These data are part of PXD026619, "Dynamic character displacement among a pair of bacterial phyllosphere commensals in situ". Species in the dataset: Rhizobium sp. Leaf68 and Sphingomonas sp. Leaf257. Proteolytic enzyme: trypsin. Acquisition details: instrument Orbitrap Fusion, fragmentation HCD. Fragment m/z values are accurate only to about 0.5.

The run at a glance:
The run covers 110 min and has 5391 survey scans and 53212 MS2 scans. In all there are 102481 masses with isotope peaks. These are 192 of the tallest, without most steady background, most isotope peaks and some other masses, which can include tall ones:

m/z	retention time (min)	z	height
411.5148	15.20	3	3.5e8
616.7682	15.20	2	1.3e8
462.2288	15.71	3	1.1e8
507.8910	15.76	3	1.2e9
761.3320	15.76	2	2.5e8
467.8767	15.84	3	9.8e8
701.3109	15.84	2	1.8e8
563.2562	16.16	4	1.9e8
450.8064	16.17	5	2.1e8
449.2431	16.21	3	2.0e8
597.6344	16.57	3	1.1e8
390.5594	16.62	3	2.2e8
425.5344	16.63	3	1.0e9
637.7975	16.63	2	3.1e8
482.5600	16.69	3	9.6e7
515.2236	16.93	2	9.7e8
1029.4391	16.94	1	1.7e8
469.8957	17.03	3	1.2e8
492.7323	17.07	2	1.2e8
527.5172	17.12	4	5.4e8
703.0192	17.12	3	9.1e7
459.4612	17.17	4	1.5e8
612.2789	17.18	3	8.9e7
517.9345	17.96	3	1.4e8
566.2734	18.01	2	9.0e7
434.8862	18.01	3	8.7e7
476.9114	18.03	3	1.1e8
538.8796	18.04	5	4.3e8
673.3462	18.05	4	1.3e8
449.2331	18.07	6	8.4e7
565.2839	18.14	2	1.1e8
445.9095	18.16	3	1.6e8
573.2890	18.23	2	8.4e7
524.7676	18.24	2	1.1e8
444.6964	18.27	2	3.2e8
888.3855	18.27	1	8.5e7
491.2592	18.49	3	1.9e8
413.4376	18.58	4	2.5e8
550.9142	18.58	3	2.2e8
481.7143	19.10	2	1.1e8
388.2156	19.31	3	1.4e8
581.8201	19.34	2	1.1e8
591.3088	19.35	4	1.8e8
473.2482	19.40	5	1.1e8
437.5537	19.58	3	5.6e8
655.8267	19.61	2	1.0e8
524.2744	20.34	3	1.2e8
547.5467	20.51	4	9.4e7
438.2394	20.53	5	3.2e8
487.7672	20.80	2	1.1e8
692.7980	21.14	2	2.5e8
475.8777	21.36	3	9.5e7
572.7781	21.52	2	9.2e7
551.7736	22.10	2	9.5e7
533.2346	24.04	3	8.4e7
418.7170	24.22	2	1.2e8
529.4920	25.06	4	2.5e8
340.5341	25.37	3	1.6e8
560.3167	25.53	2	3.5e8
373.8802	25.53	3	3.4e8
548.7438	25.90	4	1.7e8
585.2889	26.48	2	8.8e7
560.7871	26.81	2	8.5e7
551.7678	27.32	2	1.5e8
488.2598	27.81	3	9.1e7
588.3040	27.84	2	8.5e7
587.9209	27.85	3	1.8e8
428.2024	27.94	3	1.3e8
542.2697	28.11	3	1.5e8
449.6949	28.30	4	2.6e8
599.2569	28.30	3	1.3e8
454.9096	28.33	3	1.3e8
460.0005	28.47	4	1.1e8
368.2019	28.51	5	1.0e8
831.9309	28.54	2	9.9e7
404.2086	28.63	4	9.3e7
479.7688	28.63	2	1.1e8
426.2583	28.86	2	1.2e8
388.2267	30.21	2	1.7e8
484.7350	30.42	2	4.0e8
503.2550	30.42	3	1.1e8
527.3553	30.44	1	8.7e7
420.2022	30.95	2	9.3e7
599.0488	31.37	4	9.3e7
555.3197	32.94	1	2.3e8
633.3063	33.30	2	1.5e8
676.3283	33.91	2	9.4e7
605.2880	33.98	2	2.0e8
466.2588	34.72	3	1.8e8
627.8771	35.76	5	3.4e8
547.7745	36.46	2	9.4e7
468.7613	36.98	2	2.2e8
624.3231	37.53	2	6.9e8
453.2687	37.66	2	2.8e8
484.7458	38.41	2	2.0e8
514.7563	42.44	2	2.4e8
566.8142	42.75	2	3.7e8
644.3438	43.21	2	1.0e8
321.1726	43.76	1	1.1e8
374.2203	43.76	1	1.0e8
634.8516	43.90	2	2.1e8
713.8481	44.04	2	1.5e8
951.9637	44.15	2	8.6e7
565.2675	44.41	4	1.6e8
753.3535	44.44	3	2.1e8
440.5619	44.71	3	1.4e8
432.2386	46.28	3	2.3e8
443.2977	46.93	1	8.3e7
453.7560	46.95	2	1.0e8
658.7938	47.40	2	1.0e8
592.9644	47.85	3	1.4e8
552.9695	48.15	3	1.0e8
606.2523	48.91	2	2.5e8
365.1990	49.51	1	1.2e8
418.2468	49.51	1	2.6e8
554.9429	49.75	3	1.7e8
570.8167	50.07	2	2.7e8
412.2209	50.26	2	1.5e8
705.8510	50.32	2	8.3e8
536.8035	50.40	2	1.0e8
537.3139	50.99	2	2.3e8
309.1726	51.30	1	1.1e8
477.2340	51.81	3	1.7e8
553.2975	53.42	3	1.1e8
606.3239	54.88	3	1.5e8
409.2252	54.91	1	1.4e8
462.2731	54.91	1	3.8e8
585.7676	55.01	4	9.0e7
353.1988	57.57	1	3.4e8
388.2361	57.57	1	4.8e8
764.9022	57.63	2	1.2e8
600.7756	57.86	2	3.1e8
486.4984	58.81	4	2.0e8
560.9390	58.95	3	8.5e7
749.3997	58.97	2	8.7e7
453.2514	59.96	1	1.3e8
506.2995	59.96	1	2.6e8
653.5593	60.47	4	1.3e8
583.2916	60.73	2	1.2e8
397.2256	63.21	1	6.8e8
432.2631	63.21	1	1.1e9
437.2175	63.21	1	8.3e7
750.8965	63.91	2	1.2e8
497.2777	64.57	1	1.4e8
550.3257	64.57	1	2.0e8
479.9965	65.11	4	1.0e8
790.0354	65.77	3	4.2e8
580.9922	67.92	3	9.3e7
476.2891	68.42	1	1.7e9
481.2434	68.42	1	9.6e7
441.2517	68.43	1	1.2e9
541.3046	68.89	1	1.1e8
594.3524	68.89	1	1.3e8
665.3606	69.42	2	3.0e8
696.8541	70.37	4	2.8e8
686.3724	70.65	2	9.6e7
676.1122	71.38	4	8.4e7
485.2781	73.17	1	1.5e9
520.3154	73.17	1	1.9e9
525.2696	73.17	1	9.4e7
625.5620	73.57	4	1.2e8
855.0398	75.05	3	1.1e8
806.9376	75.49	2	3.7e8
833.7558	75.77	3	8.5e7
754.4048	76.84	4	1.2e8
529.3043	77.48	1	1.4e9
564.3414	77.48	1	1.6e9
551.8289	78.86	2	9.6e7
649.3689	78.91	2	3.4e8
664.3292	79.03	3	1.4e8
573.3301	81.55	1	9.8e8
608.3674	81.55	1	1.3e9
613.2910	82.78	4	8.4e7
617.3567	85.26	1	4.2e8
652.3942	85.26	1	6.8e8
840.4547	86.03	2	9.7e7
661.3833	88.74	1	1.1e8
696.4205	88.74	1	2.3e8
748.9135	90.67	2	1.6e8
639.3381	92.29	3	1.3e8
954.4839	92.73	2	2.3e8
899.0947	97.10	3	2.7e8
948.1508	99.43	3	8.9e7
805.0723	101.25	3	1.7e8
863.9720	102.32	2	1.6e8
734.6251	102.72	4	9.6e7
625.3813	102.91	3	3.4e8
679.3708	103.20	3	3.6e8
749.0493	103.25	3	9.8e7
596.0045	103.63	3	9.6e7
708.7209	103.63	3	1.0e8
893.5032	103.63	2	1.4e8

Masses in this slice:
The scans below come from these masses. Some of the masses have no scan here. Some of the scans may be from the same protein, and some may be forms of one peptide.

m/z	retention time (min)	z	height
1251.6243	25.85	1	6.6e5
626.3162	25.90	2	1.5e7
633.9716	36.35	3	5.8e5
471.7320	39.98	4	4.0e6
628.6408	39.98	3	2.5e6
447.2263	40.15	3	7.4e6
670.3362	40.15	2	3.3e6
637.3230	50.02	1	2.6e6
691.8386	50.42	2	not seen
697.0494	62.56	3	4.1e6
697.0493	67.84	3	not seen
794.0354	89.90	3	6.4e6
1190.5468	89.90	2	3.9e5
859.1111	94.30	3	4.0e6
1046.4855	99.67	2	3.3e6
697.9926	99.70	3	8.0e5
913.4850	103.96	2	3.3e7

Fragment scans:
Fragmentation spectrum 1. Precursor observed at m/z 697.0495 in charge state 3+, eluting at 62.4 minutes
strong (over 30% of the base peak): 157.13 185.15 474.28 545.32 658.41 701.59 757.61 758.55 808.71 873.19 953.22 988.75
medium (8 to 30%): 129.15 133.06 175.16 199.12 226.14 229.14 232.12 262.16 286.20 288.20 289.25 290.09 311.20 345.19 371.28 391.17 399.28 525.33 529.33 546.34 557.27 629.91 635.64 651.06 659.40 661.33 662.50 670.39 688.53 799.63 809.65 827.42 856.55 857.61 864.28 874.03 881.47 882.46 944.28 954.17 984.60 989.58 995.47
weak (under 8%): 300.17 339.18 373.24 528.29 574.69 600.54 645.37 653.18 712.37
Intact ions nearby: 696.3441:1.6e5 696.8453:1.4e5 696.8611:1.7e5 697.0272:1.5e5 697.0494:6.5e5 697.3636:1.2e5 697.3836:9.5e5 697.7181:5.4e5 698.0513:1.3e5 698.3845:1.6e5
ID: IAC(cam)ETLTTTNKVVLAGEIR 0.99
Identified fragments: a2 or y1-H2O (157.13), y1 (175.16), b2 (185.15), y2 (288.20), b3 (345.19), y3-H2O (399.28), y4 (474.28), y5-NH3 (528.29), y5 (545.32), y5 13C (546.34), b5-H2O (557.27), y11++ (600.54), y12++ (651.06), y6 (658.41), y6 13C (659.40), b6-H2O (670.39), y13++ (701.59), y7 (757.61), y7 13C (758.55), b15-H2O++ or y15-H2O++ (799.63), y15++ or b15++ (808.71), y8 (856.55), y8 13C (857.61), y16++ (873.19), y17++ (953.22), y9 (984.60), y18++ (988.75)

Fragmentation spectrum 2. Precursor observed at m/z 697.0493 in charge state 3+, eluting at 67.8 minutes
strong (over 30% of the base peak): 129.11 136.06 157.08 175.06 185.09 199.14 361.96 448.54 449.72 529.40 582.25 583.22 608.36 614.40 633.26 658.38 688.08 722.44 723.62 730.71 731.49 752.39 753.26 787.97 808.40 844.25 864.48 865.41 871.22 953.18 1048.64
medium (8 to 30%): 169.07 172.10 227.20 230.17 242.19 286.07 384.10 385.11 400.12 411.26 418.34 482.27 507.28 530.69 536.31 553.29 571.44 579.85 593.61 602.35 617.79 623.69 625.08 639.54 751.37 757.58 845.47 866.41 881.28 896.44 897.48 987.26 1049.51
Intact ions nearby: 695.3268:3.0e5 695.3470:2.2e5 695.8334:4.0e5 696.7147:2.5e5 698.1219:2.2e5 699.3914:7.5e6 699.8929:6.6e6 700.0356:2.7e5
The same precursor as scan 1, but 5 min later. Shared peaks include scan 1's b2, y1, y6, y7 and y17++.
ID: IAC(cam)ETLTTTNKVVLAGEIR 0.90
Identified fragments: a2 or y1-H2O (157.08), y1 (175.06), b2 (185.09), y3-NH3 (400.12), b10++ (553.29), b11++ (617.79), y6 (658.38), y7 (757.58), y15++ or b15++ (808.40), y17++ (953.18)

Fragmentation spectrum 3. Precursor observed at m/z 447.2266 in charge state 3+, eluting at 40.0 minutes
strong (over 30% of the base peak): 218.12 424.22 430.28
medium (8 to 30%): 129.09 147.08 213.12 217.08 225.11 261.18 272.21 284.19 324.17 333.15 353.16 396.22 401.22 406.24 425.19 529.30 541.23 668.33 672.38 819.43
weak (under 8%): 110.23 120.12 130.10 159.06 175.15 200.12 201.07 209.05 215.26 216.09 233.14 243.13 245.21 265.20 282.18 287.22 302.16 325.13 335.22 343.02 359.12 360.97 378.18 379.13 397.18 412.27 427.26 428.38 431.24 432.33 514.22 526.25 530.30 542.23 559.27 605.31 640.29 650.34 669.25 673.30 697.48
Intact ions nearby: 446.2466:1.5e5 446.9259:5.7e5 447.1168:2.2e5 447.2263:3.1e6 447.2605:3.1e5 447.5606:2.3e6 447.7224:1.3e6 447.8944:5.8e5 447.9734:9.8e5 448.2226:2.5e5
ID: HSGAAPFLEPDAK 0.99
Identified fragments: immonium F (120.12), y1-H2O (129.09), y1 (147.08), y2-H2O (200.12), y2 (218.12), b2 (225.11), b6++ (261.18), b3 (282.18), y3 (333.15), b4 (353.16), a5 (396.22), y7-H2O++ (401.22), b5-H2O (406.24), y4-H2O (412.27), b5 (424.22), b5 13C (425.19), y4 (430.28), y4 13C (431.24), y5-H2O (541.23), y5 (559.27), b7-H2O (650.34), b7 (668.33), b7 13C (669.25), y6 (672.38), y6 13C (673.30), y7 (819.43)

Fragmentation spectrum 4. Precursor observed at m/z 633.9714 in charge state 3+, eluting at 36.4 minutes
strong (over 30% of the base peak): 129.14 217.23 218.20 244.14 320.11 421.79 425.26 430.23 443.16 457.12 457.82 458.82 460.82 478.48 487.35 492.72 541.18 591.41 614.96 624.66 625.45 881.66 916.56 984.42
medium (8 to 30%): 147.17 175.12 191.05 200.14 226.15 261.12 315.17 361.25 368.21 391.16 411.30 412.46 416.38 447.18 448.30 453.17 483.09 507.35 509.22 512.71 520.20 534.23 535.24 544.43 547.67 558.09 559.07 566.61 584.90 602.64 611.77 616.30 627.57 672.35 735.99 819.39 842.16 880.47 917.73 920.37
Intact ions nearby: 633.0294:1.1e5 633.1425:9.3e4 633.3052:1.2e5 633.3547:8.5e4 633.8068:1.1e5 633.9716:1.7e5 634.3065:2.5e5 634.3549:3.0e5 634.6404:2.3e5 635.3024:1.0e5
Relative to scan 3, this peptide measures about 560.23 Da heavier. Recurring here: that scan's y1, y2, y4, y6 and y7. Shifted by that mass, divided by the ion's charge: scan 3's b5 to 984.42 (b10 here), b6++ to 541.18 (b11++ here).
ID: M(ox)AADRHSGAAPFLEPDAK 0.99
Identified fragments: y1-H2O (129.14), y1 (147.17), a2 (191.05), y2-H2O (200.14), y2 (218.20), y3-H2O (315.17), b8++ (421.79), y4 (430.23), b9-H2O++ or b13+++ (448.30), b9++ (457.12), y8++ (458.82), b10++ (492.72), b11++ (541.18), b12++ (614.96), y6 (672.35), b14++ (735.99), y7 (819.39), y8 (916.56), y8 13C (917.73), b10 (984.42)

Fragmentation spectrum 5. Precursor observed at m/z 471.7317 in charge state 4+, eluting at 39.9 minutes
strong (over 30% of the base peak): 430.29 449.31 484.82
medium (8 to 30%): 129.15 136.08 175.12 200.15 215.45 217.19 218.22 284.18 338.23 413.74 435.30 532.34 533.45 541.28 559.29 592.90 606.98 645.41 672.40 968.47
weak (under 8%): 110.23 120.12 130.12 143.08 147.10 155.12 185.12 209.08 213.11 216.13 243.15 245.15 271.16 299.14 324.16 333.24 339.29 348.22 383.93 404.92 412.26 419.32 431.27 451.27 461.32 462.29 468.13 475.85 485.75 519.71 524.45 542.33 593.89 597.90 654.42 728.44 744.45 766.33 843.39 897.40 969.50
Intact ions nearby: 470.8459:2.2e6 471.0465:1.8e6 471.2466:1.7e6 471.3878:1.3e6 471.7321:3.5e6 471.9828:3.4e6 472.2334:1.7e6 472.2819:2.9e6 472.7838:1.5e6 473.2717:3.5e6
Compared with scan 4, this peptide measures about 15.99 Da lighter. The peaks in common include that scan's y1, y2, y4 and y6. Shifted by that mass, divided by the ion's charge: scan 4's b8++ to 413.74, b9++ to 449.31, b10 to 968.47, b10++ to 484.82, b11++ to 533.45.
ID: MAADRHSGAAPFLEPDAK 0.99
Identified fragments: immonium F (120.12), y1-H2O (129.15), y1 (147.10), a2 (175.12), b2-H2O (185.12), y2-H2O (200.15), y2 (218.22), y3 (333.24), y4-H2O (412.26), b8++ (413.74), y4 (430.29), y4 13C (431.27), b9++ (449.31), b10++ (484.82), b11++ (533.45), y5-H2O (541.28), y5 (559.29), y12-H2O++ (592.90), b12++ (606.98), y6 (672.40), b9 (897.40), b10 (968.47)

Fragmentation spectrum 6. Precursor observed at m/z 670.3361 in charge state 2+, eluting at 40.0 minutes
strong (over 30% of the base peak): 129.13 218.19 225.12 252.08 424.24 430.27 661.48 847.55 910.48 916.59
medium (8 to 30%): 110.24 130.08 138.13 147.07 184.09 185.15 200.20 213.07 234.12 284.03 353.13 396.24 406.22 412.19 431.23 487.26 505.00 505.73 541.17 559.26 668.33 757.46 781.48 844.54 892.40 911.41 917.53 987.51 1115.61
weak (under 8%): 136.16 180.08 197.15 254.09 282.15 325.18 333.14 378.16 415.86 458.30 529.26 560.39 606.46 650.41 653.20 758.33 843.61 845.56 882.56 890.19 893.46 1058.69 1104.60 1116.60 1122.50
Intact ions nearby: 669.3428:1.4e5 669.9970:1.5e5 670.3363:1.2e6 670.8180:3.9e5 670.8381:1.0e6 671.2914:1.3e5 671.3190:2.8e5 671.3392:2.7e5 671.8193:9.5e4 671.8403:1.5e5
Same neutral mass as scan 3, in a different charge state and at about the same time. The peaks in common include that scan's b4, b5, b7, y1, y2, y3, y4 and y5.
ID: HSGAAPFLEPDAK 0.99
Identified fragments: y1-H2O (129.13), y1 (147.07), a2 (197.15), y2-H2O (200.20), y2 (218.19), b2 (225.12), a3 (254.09), b3 (282.15), a4 (325.18), y3 (333.14), b4 (353.13), a5 (396.24), b5-H2O (406.22), y4-H2O (412.19), b5 (424.24), y4 (430.27), y4 13C (431.23), y5 (559.26), b7-H2O (650.41), parent-H2O++ (661.48), b7 (668.33), b8 (781.48), a9 (882.56), b9-H2O (892.40), b9 (910.48), b9 13C (911.41), y8 (916.59), y8 13C (917.53), y9 (987.51), y10 (1058.69), b11-H2O (1104.60), y11 (1115.61), y11 13C (1116.60), b11 (1122.50)

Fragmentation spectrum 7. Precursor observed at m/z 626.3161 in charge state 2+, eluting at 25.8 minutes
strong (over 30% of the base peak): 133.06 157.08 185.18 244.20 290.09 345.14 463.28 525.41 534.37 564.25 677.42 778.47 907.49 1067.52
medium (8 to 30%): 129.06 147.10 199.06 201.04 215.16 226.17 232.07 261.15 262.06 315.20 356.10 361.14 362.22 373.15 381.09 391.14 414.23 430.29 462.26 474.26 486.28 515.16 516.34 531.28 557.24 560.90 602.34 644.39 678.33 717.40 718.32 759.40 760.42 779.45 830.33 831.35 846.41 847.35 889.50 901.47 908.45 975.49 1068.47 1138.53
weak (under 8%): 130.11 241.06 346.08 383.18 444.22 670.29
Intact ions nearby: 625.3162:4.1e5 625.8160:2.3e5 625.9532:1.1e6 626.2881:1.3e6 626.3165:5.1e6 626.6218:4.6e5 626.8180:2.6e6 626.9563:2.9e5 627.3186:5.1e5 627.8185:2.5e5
Against scan 1, this peptide measures about 837.51 Da lighter. Shared peaks include scan 1's b2 and b3. Shifted by that mass, divided by the ion's charge: that scan's y9 to 147.10 (y1 here), y17++ to 534.37 (y9++ here).
ID: IAC(cam)ETLTTTNK 0.99
Identified fragments: y1-H2O (129.06), y1 (147.10), a2 (157.08), b2 (185.18), y2 (261.15), b3 (345.14), y3 (362.22), y4 (463.28), b4 (474.26), y9++ (534.37), b5-H2O (557.24), y5 (564.25), b6-H2O (670.29), y6 (677.42), y6 13C (678.33), y7 (778.47), y7 13C (779.45), y8-H2O (889.50), y8 (907.49), y8 13C (908.45), y9 (1067.52), y9 13C (1068.47), y10 (1138.53)

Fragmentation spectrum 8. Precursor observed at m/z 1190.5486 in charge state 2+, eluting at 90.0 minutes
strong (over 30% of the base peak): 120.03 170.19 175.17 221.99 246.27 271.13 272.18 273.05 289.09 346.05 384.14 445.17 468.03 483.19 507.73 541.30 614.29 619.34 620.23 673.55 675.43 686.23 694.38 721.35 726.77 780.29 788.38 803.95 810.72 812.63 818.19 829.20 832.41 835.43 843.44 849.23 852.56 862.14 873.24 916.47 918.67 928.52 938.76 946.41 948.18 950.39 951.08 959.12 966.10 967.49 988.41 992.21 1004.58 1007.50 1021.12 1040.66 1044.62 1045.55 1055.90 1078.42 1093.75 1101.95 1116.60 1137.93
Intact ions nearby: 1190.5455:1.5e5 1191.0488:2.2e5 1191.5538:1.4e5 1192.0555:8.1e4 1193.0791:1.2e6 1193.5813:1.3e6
ID: C(cam)KGVFENDQWAEGALEEIER 0.99
Identified fragments: immonium F (120.03), y1 (175.17), b2-H2O (271.13), b2 (289.09), b3 (346.05), b4 (445.17), y5 (675.43), b6 (721.35), y6 (788.38), b7 (835.43), y8 (916.47), b8 (950.39), y9 (1045.55), b9 (1078.42), y10 (1116.60)

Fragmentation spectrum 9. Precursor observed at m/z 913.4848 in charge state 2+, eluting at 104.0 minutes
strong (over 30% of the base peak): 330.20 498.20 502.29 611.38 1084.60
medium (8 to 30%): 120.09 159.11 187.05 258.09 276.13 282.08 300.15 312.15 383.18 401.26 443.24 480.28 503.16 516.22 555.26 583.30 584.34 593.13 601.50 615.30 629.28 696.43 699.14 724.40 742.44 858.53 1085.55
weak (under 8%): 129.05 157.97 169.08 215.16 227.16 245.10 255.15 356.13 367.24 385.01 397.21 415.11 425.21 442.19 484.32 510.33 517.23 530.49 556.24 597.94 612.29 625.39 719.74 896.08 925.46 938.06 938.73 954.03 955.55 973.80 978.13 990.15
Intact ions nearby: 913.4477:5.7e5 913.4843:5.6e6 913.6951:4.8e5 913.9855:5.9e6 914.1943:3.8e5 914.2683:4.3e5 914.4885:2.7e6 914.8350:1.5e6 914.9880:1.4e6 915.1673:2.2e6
ID: SVLTDILPEGWLPEEK 0.99
Identified fragments: y1-H2O (129.05), b2-H2O (169.08), b2 (187.05), y2-H2O (258.09), y2 (276.13), b3-H2O (282.08), b3 (300.15), b4-H2O (383.18), b4 (401.26), y4-H2O (484.32), b5-H2O (498.20), y4 (502.29), y4 13C (503.16), b5 (516.22), b5 13C (517.23), b6-H2O (611.38), y5 (615.30), b6 (629.28), b7-H2O (724.40), b7 (742.44), y7 (858.53), y9 (1084.60), y9 13C (1085.55)

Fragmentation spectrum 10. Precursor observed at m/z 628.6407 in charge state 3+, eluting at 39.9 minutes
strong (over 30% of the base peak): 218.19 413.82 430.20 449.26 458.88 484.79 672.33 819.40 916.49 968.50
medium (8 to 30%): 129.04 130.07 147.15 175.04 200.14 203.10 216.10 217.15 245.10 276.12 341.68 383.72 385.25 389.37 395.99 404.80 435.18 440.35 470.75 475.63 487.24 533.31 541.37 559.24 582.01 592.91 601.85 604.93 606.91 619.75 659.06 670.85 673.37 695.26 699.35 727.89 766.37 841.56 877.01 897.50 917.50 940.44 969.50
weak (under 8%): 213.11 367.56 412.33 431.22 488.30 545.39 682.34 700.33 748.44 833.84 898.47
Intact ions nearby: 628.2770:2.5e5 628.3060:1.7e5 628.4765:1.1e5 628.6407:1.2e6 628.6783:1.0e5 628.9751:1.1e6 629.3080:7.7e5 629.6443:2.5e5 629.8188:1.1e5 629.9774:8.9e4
The same neutral mass as scan 5, in a different charge state and at about the same time. Recurring here: scan 5's b10++, b11++, b12++, y1, y2, y4, y5 and y6.
ID: MAADRHSGAAPFLEPDAK 0.99
Identified fragments: y1 (147.15), a2 (175.04), y2-H2O (200.14), b2 (203.10), y2 (218.19), b6++ (341.68), b7++ (385.25), y4-H2O (412.33), b8++ (413.82), y4 (430.20), y4 13C (431.22), b9-H2O++ (440.35), b9++ (449.26), y8++ (458.88), b10++ (484.79), b11++ (533.31), b5 (545.39), y5 (559.24), y12-H2O++ (592.91), y12++ (601.85), b12++ (606.91), y6 (672.33), y6 13C (673.37), b6 (682.34), b14++ (727.89), y14++ (748.44), y7 (819.40), b16++ (833.84), y16++ (841.56), y17++ (877.01), b9 (897.50), y8 (916.49), y8 13C (917.50), b10 (968.50), b10 13C (969.50)

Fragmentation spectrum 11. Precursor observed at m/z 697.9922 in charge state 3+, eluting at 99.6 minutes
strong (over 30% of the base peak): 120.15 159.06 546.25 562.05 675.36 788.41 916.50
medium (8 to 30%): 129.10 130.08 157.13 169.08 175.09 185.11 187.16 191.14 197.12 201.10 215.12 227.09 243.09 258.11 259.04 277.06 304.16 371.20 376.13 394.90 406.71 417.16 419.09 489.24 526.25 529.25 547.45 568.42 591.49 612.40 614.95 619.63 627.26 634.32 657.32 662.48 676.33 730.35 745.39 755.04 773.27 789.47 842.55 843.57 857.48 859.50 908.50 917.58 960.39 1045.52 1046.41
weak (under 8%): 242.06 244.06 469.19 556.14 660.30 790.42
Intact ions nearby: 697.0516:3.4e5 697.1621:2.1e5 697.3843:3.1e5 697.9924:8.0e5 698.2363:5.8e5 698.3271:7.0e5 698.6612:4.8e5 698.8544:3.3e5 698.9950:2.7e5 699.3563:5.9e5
Relative to scan 8, the neutral mass is about 288.13 Da lighter. The peaks in common include that scan's y1, y5, y6, y8 and y9. Moved by the same mass: scan 8's b4 to 157.13 (b2 here).
ID: GVFENDQWAEGALEEIER 0.99
Identified fragments: immonium F (120.15), a2 (129.10), b2 (157.13), immonium W (159.06), y1 (175.09), y2 or b3 (304.16), y6++ (394.90), y3 (417.16), b5-H2O or y4-NH3 (529.25), y4 (546.25), a6 (634.32), y5-H2O (657.32), y5 (675.36), y5 13C (676.33), b7-NH3 or y13++ (773.27), y6 (788.41), y6 13C (789.47), y7 (859.50), y8 (916.50), y8 13C (917.58), y9 (1045.52), y9 13C (1046.41)

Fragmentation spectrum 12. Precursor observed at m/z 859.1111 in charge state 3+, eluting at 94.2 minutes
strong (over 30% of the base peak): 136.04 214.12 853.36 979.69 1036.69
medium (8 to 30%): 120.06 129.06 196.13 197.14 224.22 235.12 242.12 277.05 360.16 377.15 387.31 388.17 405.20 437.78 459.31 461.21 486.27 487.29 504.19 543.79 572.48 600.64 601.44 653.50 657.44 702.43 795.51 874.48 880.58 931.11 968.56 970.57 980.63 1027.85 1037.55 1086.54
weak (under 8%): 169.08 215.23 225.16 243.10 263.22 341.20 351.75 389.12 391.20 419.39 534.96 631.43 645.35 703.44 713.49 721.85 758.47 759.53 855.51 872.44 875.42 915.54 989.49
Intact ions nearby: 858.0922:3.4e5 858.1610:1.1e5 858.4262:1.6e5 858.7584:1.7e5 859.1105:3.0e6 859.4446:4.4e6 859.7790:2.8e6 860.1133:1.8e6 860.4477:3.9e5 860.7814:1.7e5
ID: QIYVNPTGLFEIGGPDGDAGLTGRK 0.99
Identified fragments: immonium F (120.06), y1-H2O (129.06), immonium Y (136.04), a2 (214.12), b2-H2O (224.22), b2 (242.12), y7++ (351.75), y3 (360.16), a3 (377.15), b3-NH3 (388.17), b3-NH3 13C (389.12), b3 (405.20), y9++ (437.78), y4 (461.21), b4-H2O (486.27), b4 (504.19), y11++ (543.79), y12++ (572.48), y6 (631.43), y20+++ (653.50), y14++ (657.44), y7 (702.43), y7 13C (703.44), y15++ (721.85), y16++ (795.51), parent-H2O+++ (853.36), b8-H2O (855.51), y9 (874.48), y9 13C (875.42), y18++ (880.58), y19++ (931.11), b9-H2O (968.56), y20-H2O++ (970.57), y20++ (979.69), y10 (989.49), y21++ (1036.69), y11 (1086.54)

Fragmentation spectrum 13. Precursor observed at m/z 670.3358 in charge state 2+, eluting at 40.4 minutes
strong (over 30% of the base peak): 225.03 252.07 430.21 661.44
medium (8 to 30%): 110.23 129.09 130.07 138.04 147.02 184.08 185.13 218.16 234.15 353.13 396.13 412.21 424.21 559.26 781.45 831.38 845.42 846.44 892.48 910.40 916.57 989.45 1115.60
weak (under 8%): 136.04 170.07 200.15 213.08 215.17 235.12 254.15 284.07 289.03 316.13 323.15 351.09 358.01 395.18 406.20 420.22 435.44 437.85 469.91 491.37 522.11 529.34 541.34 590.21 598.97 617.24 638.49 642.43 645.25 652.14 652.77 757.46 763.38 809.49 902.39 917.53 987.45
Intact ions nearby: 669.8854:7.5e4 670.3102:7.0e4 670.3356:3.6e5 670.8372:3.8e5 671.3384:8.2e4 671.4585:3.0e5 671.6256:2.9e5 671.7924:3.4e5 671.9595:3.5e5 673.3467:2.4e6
The same precursor as scan 6 and at about the same time. Recurring here: scan 6's b9, y1, y2, y4, y5, y8, y9 and y11.
ID: HSGAAPFLEPDAK 0.99
Identified fragments: y1-H2O (129.09), y1 (147.02), y2-H2O (200.15), y2 (218.16), b2 (225.03), b6-H2O++ (252.07), a3 (254.15), y3-NH3 (316.13), b4 (353.13), a5 (396.13), b5-H2O (406.20), y4-H2O (412.21), b5 (424.21), y4 (430.21), y5-H2O (541.34), y5 (559.26), parent-H2O++ (661.44), b8-H2O (763.38), b8 (781.45), b9-H2O (892.48), b9 (910.40), y8 (916.57), y8 13C (917.53), y9 (987.45), b10-H2O (989.45), y11 (1115.60)

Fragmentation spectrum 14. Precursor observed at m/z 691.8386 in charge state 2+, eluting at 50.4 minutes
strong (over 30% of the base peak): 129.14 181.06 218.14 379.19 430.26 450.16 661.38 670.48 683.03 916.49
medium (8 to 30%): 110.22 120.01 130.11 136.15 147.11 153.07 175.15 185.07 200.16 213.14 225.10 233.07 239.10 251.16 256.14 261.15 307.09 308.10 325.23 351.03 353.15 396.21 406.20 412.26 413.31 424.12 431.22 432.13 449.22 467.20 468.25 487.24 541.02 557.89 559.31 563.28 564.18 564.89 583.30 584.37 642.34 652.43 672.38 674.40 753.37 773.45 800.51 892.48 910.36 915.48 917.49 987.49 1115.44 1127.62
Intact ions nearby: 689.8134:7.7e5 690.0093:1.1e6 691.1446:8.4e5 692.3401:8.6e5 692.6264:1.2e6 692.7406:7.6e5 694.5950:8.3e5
Compared with scan 3, this peptide measures about 43.00 Da heavier. The peaks in common include that scan's y1, y2, y4, y5 and y6. Shifted by that mass: that scan's b3 to 325.23, b4 to 396.21, b5 to 467.20.
ID: (carb)-HSGAAPFLEPDAK 0.90
Identified fragments: immonium F (120.01), y1-H2O (129.14), y1 (147.11), a1 (153.07), b1 (181.06), y2-H2O (200.16), y2 (218.14), b3-H2O (307.09), b3 (325.23), b4 (396.21), y4-H2O (412.26), y4 (430.26), y4 13C (431.22), b5-H2O (449.22), b5 (467.20), y5 (559.31), b6 (564.18), y6 (672.38), parent-H2O++ (683.03), y8 (916.49), y8 13C (917.49), y9 (987.49), y11 (1115.44)

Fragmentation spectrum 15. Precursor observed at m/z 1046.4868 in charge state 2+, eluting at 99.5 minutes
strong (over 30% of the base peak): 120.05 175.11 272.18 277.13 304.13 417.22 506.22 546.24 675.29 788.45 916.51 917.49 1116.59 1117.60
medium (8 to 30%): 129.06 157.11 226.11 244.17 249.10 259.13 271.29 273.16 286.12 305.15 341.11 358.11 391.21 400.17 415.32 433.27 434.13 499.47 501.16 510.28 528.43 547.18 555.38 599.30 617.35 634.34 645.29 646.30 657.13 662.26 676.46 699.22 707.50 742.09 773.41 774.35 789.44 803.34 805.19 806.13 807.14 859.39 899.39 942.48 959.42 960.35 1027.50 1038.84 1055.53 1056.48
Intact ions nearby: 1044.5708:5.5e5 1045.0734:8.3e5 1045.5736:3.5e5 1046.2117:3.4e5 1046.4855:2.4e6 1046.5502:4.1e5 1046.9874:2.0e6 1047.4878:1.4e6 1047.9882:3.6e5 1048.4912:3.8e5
The same neutral mass as scan 11, at another charge and at about the same time. Shared peaks include that scan's b2, y1, y3, y4, y5, y6, y7 and y8.
ID: GVFENDQWAEGALEEIER 0.99
Identified fragments: immonium F (120.05), a2 (129.06), b2 (157.11), y1 (175.11), b3-H2O or y2-H2O (286.12), y2 or b3 (304.13), y3-NH3 (400.17), y3 (417.22), b4 (433.27), y4 (546.24), b5 (547.18), a6 (634.34), b6-NH3 (645.29), b6 (662.26), y5 (675.29), y5 13C (676.46), y13++ or b7-NH3 (773.41), y6 (788.45), y6 13C (789.44), y7 (859.39), y8-NH3 (899.39), y8 (916.51), y8 13C (917.49), b8-NH3 or y16-H2O++ (959.42), y9-H2O (1027.50), y10 (1116.59), y10 13C (1117.60)

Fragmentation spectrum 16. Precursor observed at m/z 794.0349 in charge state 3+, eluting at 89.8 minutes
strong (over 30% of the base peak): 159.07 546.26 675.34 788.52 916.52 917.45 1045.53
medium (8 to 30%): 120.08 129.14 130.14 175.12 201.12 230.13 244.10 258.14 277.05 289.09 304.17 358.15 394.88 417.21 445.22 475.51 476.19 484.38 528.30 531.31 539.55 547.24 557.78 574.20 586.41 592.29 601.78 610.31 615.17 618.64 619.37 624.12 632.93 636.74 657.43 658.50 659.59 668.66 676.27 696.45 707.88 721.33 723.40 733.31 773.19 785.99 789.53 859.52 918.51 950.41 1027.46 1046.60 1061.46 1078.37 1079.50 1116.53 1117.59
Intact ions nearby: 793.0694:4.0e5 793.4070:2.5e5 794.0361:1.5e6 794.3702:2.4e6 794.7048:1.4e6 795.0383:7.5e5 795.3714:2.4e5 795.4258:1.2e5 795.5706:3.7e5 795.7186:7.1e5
The same neutral mass as scan 8, in a different charge state and at about the same time. The peaks in common include scan 8's b6, b8, b9, y1, y5, y8, y9 and y10.
ID: C(cam)KGVFENDQWAEGALEEIER 0.99
Identified fragments: immonium F (120.08), immonium W (159.07), y1 (175.12), b2 (289.09), y2 (304.17), y6++ (394.88), y3 (417.21), b4 (445.22), y4-H2O (528.30), y4 (546.26), y4 13C (547.24), b5 (592.29), b10++ (632.93), y5 (675.34), y5 13C (676.27), b6 (721.33), b12++ (733.31), y7 (859.52), y8 (916.52), y8 13C (917.45), b8 (950.41), y9 (1045.53), b9-NH3 (1061.46), b9 (1078.37), b9 13C (1079.50), y10 (1116.53), y10 13C (1117.59)

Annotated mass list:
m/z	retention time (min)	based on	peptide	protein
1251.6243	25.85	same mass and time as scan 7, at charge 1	IAC(cam)ETLTTTNK	metK
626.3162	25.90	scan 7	IAC(cam)ETLTTTNK	metK
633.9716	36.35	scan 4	M(ox)AADRHSGAAPFLEPDAK	metK
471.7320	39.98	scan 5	MAADRHSGAAPFLEPDAK	metK
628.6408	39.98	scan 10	MAADRHSGAAPFLEPDAK	metK
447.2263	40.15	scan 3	HSGAAPFLEPDAK	metK
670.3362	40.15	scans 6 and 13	HSGAAPFLEPDAK	metK
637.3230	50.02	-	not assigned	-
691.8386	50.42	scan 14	(carb)-HSGAAPFLEPDAK	metK
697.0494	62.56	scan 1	IAC(cam)ETLTTTNKVVLAGEIR	metK
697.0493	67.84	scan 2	IAC(cam)ETLTTTNKVVLAGEIR	metK
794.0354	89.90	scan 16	C(cam)KGVFENDQWAEGALEEIER	metK
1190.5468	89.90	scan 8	C(cam)KGVFENDQWAEGALEEIER	metK
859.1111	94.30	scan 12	QIYVNPTGLFEIGGPDGDAGLTGRK	metK
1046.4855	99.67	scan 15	GVFENDQWAEGALEEIER	metK
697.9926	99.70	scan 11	GVFENDQWAEGALEEIER	metK
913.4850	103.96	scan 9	SVLTDILPEGWLPEEK	metK

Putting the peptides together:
- Scans 1, 2, 3, 4, 5, 6, 7, 8, 9, 10, 11, 12, 13, 14, 15 and 16: 8 peptides of S-adenosylmethionine synthase (metK, A0ABU5LQD6, Sphingomonas sanguinis). These scans cover residues 41-79, 159-176 and 219-259 of its 399 residues.